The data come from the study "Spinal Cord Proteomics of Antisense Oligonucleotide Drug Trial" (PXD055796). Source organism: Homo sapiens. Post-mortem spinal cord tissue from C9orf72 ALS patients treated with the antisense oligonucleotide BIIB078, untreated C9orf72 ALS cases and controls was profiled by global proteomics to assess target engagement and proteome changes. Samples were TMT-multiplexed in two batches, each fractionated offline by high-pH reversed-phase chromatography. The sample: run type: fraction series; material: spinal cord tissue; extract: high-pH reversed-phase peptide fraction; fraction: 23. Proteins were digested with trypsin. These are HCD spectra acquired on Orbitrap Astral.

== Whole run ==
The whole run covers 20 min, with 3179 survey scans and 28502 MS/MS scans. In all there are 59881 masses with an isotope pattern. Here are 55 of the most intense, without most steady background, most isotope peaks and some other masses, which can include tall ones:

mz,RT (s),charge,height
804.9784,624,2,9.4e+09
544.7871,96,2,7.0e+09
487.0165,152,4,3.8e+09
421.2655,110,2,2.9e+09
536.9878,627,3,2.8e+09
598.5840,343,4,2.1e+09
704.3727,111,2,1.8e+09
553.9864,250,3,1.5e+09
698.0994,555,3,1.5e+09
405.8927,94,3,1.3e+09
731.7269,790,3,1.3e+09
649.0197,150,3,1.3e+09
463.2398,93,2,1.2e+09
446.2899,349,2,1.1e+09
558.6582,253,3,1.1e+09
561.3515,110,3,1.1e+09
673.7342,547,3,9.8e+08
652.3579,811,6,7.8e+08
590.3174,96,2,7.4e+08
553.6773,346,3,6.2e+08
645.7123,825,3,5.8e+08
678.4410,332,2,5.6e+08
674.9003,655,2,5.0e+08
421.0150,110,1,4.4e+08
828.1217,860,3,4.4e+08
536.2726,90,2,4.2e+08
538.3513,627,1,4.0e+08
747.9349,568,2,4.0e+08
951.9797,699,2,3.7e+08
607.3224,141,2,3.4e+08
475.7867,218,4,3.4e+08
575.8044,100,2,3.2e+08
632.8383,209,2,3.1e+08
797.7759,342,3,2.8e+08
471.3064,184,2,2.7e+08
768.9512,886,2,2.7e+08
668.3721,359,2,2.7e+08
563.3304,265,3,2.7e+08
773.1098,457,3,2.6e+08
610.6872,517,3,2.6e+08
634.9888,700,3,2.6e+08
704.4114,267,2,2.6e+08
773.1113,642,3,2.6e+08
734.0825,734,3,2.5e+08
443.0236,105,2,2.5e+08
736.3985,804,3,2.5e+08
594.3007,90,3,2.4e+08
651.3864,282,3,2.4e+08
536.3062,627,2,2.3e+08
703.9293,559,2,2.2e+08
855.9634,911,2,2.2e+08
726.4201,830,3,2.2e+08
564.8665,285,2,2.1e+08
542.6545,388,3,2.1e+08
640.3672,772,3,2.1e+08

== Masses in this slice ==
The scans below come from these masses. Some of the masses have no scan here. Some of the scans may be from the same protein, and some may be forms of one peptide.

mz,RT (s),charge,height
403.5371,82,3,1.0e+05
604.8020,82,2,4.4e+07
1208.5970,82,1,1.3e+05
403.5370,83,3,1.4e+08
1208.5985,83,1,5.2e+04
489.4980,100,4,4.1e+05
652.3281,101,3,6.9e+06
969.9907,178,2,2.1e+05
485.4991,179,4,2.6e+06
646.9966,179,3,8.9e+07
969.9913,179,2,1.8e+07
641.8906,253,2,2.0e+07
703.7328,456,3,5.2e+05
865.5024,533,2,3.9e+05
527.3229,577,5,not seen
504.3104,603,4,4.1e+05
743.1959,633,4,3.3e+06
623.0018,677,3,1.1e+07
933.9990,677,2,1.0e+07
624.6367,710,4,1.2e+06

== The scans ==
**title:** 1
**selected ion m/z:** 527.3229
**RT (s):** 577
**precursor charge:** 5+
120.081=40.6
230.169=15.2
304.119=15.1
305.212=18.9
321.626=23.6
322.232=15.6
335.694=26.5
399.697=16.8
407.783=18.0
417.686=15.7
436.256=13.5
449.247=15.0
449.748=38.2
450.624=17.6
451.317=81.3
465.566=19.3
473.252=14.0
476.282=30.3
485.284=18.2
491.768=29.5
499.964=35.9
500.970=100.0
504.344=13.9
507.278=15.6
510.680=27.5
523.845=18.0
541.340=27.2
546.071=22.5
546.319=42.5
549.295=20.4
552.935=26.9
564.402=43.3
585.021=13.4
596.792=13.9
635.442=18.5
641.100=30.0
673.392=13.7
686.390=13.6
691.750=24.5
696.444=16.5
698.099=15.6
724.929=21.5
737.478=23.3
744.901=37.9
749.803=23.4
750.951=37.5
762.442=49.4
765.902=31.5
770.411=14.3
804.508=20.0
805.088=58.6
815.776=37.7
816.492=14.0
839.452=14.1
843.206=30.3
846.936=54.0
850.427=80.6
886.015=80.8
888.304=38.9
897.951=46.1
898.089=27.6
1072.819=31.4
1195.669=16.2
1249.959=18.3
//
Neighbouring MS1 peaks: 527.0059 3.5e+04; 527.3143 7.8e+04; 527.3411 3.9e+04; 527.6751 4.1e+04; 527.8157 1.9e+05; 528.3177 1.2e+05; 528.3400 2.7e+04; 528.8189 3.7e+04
Sequences that fit:
1) [TMTpro]-HVELDVAK[TMTpro]PDLTAALK[TMTpro] (fairly high)
Matched peaks: tag ion at 305.212, b3²⁺ at 335.694, b5²⁺ at 449.748, y1 at 451.317, b8³⁺ at 500.970, b2 at 541.340, y2 at 564.402, y3 at 635.442, b8²⁺ at 750.951

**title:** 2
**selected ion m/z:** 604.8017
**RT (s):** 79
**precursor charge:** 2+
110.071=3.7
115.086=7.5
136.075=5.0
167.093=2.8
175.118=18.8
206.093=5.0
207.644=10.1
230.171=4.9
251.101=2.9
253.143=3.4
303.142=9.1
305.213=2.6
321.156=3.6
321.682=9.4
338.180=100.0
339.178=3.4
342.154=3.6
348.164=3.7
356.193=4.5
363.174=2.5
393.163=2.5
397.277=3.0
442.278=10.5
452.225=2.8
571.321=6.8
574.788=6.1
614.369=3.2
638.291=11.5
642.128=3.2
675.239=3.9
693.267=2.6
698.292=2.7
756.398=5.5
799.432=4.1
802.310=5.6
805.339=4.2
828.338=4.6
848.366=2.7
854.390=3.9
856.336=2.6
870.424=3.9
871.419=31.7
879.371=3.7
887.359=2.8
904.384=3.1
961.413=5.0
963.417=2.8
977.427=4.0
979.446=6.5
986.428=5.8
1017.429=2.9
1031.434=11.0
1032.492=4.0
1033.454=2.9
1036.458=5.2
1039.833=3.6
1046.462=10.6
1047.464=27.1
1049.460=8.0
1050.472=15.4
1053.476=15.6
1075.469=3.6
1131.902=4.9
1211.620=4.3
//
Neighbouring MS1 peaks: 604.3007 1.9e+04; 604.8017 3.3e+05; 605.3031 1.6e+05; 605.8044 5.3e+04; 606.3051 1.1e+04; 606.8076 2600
Sequences that fit:
1) [TMTpro]-HEANDYR (fairly high)
Matched peaks: imm(H) at 110.071, imm(Y) at 136.075, y1 at 175.118, tag ion at 305.213, y2-NH3 at 321.156, y2 at 338.180, b1 at 442.278, b2 at 571.321, a3 at 614.369, y5 at 638.291, b4 at 756.398, b5-NH3 at 854.390, b5 at 871.419

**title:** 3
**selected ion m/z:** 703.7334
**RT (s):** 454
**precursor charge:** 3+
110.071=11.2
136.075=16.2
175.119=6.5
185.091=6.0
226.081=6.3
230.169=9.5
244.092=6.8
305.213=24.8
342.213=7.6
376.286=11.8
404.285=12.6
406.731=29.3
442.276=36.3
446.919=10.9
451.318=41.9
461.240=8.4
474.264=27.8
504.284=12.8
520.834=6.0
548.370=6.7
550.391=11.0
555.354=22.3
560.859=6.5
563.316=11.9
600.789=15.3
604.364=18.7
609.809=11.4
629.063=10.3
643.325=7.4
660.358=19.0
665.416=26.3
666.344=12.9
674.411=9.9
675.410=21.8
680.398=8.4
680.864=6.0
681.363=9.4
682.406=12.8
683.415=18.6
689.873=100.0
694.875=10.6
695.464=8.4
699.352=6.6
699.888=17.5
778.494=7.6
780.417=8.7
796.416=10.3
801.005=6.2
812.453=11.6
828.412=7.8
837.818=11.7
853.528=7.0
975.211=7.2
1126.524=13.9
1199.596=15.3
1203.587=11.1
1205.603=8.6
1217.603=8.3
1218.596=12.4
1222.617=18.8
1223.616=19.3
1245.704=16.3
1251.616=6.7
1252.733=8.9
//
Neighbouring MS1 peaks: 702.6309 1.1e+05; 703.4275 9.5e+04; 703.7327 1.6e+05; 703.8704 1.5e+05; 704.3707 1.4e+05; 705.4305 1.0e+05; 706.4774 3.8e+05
Sequences that fit:
1) [TMTpro]-HLQEYQDLLN[Deamidated]VK[TMTpro] (high)
Matched peaks: imm(H) at 110.071, imm(Y) at 136.075, tag ion at 305.213, b3²⁺ at 342.213, b4²⁺ at 406.731, b1 at 442.276, y1 at 451.318, y2 at 550.391, b2 at 555.354, b7²⁺ at 609.809, y3 at 665.416, b8²⁺ at 666.344, b3 at 683.415, y4 at 778.494, b10²⁺ at 780.417, b4 at 812.453, b7 at 1218.596

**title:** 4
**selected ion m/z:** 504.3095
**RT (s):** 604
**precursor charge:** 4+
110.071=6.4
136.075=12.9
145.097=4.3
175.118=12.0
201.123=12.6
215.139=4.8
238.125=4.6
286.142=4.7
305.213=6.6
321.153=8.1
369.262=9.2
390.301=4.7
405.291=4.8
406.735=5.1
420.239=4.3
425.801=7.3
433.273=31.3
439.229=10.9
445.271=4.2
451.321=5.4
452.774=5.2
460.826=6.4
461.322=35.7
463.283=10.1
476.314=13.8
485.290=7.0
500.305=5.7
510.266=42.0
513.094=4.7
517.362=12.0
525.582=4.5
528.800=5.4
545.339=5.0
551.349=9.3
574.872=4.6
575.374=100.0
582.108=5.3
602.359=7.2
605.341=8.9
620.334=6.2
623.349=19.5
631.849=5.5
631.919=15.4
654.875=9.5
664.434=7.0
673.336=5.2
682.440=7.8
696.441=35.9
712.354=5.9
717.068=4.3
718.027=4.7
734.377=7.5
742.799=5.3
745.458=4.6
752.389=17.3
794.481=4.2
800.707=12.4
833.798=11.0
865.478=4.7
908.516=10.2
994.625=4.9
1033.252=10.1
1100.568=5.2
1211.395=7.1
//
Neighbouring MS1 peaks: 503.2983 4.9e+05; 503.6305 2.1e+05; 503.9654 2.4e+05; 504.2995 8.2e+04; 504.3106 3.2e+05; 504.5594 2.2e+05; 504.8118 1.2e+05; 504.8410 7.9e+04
Sequences that fit:
1) [TMTpro]-K[TMTpro]LALDIEIATYR (medium)
2) [TMTpro]-K[TMTpro]LALDLEIATYR (very low)
Matched peaks (top candidate): imm(Y) at 136.075, y1 at 175.118, tag ion at 305.213, y2-NH3 at 321.153, b1²⁺ at 369.262, b2²⁺ at 425.801, y3 at 439.229, b3²⁺ at 461.322, y4 at 510.266, b5²⁺ at 575.374, y5-H2O at 605.341, y5 at 623.349, b6²⁺ at 631.919, b7²⁺ at 696.441, y6-H2O at 734.377, y6 at 752.389, y7 at 865.478

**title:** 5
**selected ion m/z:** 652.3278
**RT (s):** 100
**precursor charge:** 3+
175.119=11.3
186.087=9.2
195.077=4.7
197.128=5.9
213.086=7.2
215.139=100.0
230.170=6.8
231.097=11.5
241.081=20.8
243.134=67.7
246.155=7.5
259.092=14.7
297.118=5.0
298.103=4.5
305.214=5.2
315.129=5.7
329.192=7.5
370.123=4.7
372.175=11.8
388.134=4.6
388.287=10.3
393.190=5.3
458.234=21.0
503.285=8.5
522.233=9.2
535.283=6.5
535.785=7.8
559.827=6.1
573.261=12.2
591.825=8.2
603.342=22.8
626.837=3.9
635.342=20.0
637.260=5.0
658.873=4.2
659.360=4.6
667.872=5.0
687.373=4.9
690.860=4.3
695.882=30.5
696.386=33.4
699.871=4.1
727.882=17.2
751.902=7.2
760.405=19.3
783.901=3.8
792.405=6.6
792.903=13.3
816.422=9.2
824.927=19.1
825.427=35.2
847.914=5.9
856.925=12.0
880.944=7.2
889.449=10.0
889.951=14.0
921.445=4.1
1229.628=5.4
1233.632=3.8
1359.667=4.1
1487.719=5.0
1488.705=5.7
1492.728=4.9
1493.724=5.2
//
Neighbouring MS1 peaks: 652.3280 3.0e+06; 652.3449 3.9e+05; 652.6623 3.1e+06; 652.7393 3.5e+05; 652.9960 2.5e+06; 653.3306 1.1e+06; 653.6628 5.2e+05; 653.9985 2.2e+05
Sequences that fit:
1) LEEEGQSLK[TMTpro]DEM[Oxidation]AR (high)
Matched peaks: y1 at 175.119, int GQ at 186.087, a2 at 215.139, int EE-CO at 231.097, int EE-H2O at 241.081, b2 at 243.134, y2 at 246.155, int EE at 259.092, int EGQ-H2O at 297.118, tag ion at 305.214, int EGQ at 315.129, y3-CH4SO at 329.192, int EEE-H2O at 370.123, b3 at 372.175, int EEE at 388.134, y3 at 393.190, y4-CH4SO at 458.234, y6-CH4SO²⁺ at 503.285, y4 at 522.233, y6²⁺ at 535.283, y6²⁺ isotope at 535.785, y7-CH4SO²⁺ at 559.827, y5-CH4SO at 573.261, y7²⁺ at 591.825, y8-CH4SO²⁺ at 603.342, y8²⁺ at 635.342, y5 at 637.260, y9-NH3²⁺ at 690.860, y10-CH4SO²⁺ at 695.882, y10-CH4SO²⁺ isotope at 696.386, y10²⁺ at 727.882, y11-CH4SO²⁺ at 760.405, y11²⁺ at 792.405, y12-CH4SO²⁺ at 824.927, y12-CH4SO²⁺ isotope at 825.427, y12-H2O²⁺ at 847.914, y12²⁺ at 856.925, y13-CH4SO²⁺ at 889.449, y13-CH4SO²⁺ isotope at 889.951, y13²⁺ at 921.445

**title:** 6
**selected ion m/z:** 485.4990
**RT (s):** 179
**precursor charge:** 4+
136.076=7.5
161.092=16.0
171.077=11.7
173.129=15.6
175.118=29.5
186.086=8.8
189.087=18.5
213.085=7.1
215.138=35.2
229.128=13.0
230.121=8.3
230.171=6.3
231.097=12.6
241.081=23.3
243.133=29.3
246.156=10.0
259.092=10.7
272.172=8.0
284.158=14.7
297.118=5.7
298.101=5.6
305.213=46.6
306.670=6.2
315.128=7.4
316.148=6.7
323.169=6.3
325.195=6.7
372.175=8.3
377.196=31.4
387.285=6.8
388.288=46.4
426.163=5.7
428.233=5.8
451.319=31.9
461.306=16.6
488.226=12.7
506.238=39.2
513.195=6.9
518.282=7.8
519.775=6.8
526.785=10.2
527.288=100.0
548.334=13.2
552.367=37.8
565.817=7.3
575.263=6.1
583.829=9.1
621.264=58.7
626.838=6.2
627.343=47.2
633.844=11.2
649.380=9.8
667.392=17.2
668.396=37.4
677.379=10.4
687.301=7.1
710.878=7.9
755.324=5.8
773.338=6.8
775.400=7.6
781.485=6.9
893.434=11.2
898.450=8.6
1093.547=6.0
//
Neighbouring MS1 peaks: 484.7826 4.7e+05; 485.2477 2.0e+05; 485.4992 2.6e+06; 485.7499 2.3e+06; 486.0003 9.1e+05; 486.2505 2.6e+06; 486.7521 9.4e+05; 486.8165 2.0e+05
Compared with scan 5, this peptide measures about 15.99 Da lighter. Recurring here: that scan's b2, b3, y1 and y2. Shifted by that mass, divided by the ion's charge: that scan's y3 to 377.196, y4 to 506.238, y5 to 621.264, y6²⁺ to 527.288, y7²⁺ to 583.829.
Sequences that fit:
1) LEEEGQSLK[TMTpro]DEMAR (high)
Matched peaks: y1 at 175.118, int GQ at 186.086, a2 at 215.138, y2-NH3 at 229.128, int EE-CO at 231.097, int EE-H2O at 241.081, b2 at 243.133, y2 at 246.156, int EE at 259.092, int EGQ-H2O at 297.118, tag ion at 305.213, int EGQ at 315.128, b3 at 372.175, y3 at 377.196, y4-H2O at 488.226, y4 at 506.238, y6-H2O²⁺ at 518.282, y6²⁺ at 527.288, int K[TMTpro]D at 548.334, y7²⁺ at 583.829, y5 at 621.264, y8²⁺ at 627.343, int K[TMTpro]DE at 677.379, y10-H2O²⁺ at 710.878, b7-H2O at 755.324, y11-H2O²⁺ at 775.400

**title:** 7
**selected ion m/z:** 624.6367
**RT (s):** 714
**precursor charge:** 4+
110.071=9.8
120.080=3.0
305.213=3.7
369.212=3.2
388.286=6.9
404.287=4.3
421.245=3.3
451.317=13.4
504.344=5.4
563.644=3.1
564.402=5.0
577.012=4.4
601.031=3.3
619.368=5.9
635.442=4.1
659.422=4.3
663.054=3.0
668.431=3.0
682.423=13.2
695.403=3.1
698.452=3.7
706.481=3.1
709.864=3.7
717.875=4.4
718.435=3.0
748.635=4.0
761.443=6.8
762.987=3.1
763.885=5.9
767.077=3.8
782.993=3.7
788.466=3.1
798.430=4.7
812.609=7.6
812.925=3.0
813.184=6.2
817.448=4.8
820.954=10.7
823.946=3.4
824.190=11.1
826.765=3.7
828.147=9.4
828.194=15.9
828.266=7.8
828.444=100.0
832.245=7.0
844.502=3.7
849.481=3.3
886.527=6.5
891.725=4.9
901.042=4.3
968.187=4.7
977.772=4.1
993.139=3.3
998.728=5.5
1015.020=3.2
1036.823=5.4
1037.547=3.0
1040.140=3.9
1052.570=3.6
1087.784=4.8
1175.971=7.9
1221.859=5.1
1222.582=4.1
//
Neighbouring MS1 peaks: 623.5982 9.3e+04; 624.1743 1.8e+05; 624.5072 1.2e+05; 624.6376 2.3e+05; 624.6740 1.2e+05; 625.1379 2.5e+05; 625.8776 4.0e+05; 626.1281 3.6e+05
Compared with scan 1, this peptide measures about 137.06 Da lighter. Shared peaks include that scan's y1, y2 and y3. Moved by the same mass, divided by the ion's charge: scan 1's b2 to 404.287 (b1 here), b8²⁺ to 682.423 (b7²⁺ here).
Sequences that fit:
1) [TMTpro]-VELDVAK[TMTpro]PDLTAALK[TMTpro] (fairly high)
Matched peaks: tag ion at 305.213, b1 at 404.287, y1 at 451.317, y2 at 564.402, y3 at 635.442, b7²⁺ at 682.423, y4 at 706.481, b4 at 761.443, y9²⁺ at 782.993, b9²⁺ at 788.466, b11-H2O²⁺ at 886.527

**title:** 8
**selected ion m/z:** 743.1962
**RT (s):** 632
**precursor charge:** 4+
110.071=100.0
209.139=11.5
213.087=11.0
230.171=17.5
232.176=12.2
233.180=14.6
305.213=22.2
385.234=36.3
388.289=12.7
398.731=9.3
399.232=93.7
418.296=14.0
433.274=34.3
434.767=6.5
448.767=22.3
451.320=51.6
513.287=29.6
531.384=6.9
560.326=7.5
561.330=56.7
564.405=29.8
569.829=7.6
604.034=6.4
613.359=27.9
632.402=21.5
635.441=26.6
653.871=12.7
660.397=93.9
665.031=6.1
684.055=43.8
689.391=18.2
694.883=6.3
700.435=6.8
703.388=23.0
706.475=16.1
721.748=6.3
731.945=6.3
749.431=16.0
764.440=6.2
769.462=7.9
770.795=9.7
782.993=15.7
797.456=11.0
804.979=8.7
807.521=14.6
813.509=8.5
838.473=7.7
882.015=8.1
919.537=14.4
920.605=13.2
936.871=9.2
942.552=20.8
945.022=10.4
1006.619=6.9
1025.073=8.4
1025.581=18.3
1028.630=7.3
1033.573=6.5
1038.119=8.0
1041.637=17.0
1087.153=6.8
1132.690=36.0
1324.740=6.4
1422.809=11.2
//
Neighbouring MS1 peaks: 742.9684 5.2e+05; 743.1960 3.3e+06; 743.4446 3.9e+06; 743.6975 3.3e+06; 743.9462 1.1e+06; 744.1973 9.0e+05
Relative to scan 1, this peptide measures about 337.18 Da heavier. Recurring here: scan 1's y1, y2 and y3. Shifted by that mass, divided by the ion's charge: that scan's b8²⁺ to 919.537 (b11²⁺ here), b8³⁺ to 613.359 (b11³⁺ here).
Sequences that fit:
1) [TMTpro]-QQVHVELD[Dehydrated]VAK[TMTpro]PDLTAALK[TMTpro] (fairly high)
Matched peaks: imm(H) at 110.071, int PD at 213.087, tag ion at 305.213, b4²⁺ at 399.232, b1 at 433.274, b5²⁺ at 448.767, y1 at 451.320, b6²⁺ at 513.287, b2 at 561.330, y2 at 564.405, b7²⁺ at 569.829, b11³⁺ at 613.359, a3 at 632.402, y3 at 635.441, b3 at 660.397, b13³⁺ at 684.055, b10-NH3²⁺ at 694.883, b10²⁺ at 703.388, y4 at 706.475, b14³⁺ at 721.748, a4 at 769.462, y16³⁺ at 770.795, y9²⁺ at 782.993, b4 at 797.456, y5 at 807.521, b11²⁺ at 919.537, y6 at 920.605, y15²⁺ at 1087.153, y8 at 1132.690

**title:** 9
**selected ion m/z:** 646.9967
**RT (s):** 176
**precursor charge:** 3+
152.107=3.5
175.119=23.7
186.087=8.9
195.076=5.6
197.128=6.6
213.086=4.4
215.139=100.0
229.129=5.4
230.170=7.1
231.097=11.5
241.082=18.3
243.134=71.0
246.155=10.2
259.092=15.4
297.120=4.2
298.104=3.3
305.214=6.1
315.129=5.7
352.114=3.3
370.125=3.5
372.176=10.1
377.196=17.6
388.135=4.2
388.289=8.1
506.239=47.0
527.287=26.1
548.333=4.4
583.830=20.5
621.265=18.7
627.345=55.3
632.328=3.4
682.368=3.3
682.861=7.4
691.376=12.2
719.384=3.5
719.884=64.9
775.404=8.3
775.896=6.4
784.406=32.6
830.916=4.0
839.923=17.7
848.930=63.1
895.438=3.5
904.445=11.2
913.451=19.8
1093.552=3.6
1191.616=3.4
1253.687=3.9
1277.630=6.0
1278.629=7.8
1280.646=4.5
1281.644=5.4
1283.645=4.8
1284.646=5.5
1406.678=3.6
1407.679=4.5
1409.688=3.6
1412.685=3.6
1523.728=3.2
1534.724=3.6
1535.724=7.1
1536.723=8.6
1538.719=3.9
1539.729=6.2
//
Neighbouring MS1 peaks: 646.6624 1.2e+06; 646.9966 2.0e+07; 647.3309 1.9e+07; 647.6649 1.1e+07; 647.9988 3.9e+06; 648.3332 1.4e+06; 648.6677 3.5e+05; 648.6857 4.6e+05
Same neutral mass as scan 6, at another charge and at about the same time. Shared peaks include scan 6's y1, y2, y3, y4, y5, y6²⁺, y7²⁺ and y8²⁺.
Sequences that fit:
1) LEEEGQSLK[TMTpro]DEMAR (high)
Matched peaks: y1 at 175.119, int GQ at 186.087, a2 at 215.139, y2-NH3 at 229.129, int EE-CO at 231.097, int EE-H2O at 241.082, b2 at 243.134, y2 at 246.155, int EE at 259.092, int EGQ-H2O at 297.120, tag ion at 305.214, int EGQ at 315.129, int EEE-H2O at 370.125, b3 at 372.176, y3 at 377.196, int EEE at 388.135, y4 at 506.239, y6²⁺ at 527.287, int K[TMTpro]D at 548.333, y7²⁺ at 583.830, y5 at 621.265, y8²⁺ at 627.345, y9-H2O²⁺ at 682.368, y9-NH3²⁺ at 682.861, y9²⁺ at 691.376, y10²⁺ at 719.884, y11-H2O²⁺ at 775.404, y11-NH3²⁺ at 775.896, y11²⁺ at 784.406, y12-H2O²⁺ at 839.923, y12²⁺ at 848.930, y13-H2O²⁺ at 904.445, y13²⁺ at 913.451, y8 at 1253.687

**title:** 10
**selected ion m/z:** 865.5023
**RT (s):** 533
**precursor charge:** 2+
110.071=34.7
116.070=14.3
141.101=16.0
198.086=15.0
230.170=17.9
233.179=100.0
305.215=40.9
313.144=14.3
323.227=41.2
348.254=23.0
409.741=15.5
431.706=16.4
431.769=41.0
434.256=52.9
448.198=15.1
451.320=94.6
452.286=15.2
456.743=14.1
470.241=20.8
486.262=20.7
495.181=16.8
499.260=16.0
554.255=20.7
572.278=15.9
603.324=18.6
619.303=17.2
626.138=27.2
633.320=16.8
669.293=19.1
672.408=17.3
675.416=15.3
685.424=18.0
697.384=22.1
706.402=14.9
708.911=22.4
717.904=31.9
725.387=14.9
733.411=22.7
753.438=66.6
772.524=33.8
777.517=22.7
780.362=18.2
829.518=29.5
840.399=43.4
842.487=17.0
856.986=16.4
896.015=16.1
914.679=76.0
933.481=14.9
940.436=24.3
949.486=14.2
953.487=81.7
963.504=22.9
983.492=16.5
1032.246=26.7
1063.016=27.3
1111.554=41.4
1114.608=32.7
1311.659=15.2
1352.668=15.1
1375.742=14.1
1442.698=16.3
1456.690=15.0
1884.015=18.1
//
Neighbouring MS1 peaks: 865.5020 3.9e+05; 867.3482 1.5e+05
Sequences that fit:
1) [TMTpro]-EYQDLLNVK[TMTpro] (high)
Matched peaks: tag ion at 305.215, b1 at 434.256, y1 at 451.320, a3 at 697.384, b3 at 725.387, y4 at 777.517, b4 at 840.399, prec-NH3²⁺ at 856.986, b5 at 953.487

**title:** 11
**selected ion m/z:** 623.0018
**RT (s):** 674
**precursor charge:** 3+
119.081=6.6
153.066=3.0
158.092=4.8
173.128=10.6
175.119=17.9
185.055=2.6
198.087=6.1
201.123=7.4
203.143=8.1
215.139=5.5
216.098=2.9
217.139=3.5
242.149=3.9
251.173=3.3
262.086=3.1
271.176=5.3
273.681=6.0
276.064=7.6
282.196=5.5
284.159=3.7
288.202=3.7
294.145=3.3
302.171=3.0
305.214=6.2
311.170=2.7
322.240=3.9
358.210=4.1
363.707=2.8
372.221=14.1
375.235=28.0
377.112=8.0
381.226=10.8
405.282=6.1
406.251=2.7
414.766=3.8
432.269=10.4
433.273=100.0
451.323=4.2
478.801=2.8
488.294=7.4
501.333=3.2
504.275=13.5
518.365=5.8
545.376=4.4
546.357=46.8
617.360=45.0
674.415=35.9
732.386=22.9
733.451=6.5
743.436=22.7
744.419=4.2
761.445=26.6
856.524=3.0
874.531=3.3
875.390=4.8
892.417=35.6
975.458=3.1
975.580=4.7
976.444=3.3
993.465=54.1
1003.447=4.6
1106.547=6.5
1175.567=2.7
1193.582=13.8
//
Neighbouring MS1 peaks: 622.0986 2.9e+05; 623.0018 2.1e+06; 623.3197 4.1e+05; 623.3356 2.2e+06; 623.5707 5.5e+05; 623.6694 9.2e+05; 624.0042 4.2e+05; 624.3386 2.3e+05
Sequences that fit:
1) [TMTpro]-QLQSLTC[Carbamidomethyl]DLESLR (high)
Matched peaks: y1-NH3 at 158.092, int SL-CO at 173.128, y1 at 175.119, int QS-H2O at 198.087, int SL at 201.123, int LT at 215.139, int QS at 216.098, int LQ at 242.149, int TC[Carbamidomethyl] at 262.086, y2-NH3 at 271.176, int C[Carbamidomethyl]D at 276.064, int SLT-H2O at 284.159, y2 at 288.202, int SLT at 302.171, tag ion at 305.214, y3-NH3 at 358.210, y3 at 375.235, int TC[Carbamidomethyl]D at 377.112, a1 at 405.282, b1 at 433.273, y4 at 504.275, a2 at 518.365, b2 at 546.357, y5 at 617.360, b3 at 674.415, y6 at 732.386, a4 at 733.451, b4-H2O at 743.436, b4-NH3 at 744.419, b4 at 761.445, b5-H2O at 856.524, b5 at 874.531, y7-NH3 at 875.390, y7 at 892.417, y8-H2O at 975.458, b6 at 975.580, y8-NH3 at 976.444, y8 at 993.465, y9 at 1106.547, y10-H2O at 1175.567, y10 at 1193.582

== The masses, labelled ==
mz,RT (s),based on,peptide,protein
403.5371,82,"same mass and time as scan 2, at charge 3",[TMTpro]-HEANDYR,GFAP
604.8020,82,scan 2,[TMTpro]-HEANDYR,GFAP
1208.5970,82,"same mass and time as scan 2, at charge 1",[TMTpro]-HEANDYR,GFAP
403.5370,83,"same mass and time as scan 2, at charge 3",[TMTpro]-HEANDYR,GFAP
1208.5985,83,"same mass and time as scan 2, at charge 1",[TMTpro]-HEANDYR,GFAP
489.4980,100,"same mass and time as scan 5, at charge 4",LEEEGQSLK[TMTpro]DEM[Oxidation]AR,GFAP
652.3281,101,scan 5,LEEEGQSLK[TMTpro]DEM[Oxidation]AR,GFAP
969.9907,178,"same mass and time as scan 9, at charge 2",LEEEGQSLK[TMTpro]DEMAR,GFAP
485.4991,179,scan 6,LEEEGQSLK[TMTpro]DEMAR,GFAP
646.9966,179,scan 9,LEEEGQSLK[TMTpro]DEMAR,GFAP
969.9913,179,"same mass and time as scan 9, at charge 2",LEEEGQSLK[TMTpro]DEMAR,GFAP
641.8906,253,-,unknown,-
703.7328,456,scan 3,[TMTpro]-HLQEYQDLLN[Deamidated]VK[TMTpro],GFAP
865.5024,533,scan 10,[TMTpro]-EYQDLLNVK[TMTpro],GFAP (or a close relative)
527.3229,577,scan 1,[TMTpro]-HVELDVAK[TMTpro]PDLTAALK[TMTpro],GFAP
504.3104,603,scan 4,[TMTpro]-K[TMTpro]LALDIEIATYR (I or L uncertain),GFAP (or a close relative)
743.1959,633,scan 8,[TMTpro]-QQVHVELD[Dehydrated]VAK[TMTpro]PDLTAALK[TMTpro],GFAP
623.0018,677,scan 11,[TMTpro]-QLQSLTC[Carbamidomethyl]DLESLR,GFAP
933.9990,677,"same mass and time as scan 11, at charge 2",[TMTpro]-QLQSLTC[Carbamidomethyl]DLESLR,GFAP
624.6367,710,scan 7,[TMTpro]-VELDVAK[TMTpro]PDLTAALK[TMTpro],GFAP

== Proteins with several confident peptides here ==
- Scans 1, 2, 3, 4, 5, 6, 7, 8, 9, 10 and 11: 9 peptides of Glial fibrillary acidic protein (GFAP, P14136). These scans cover residues 218-236, 280-286, 288-300 and 331-367 of its 432 residues. 2 of the peptides could also come from a close relative.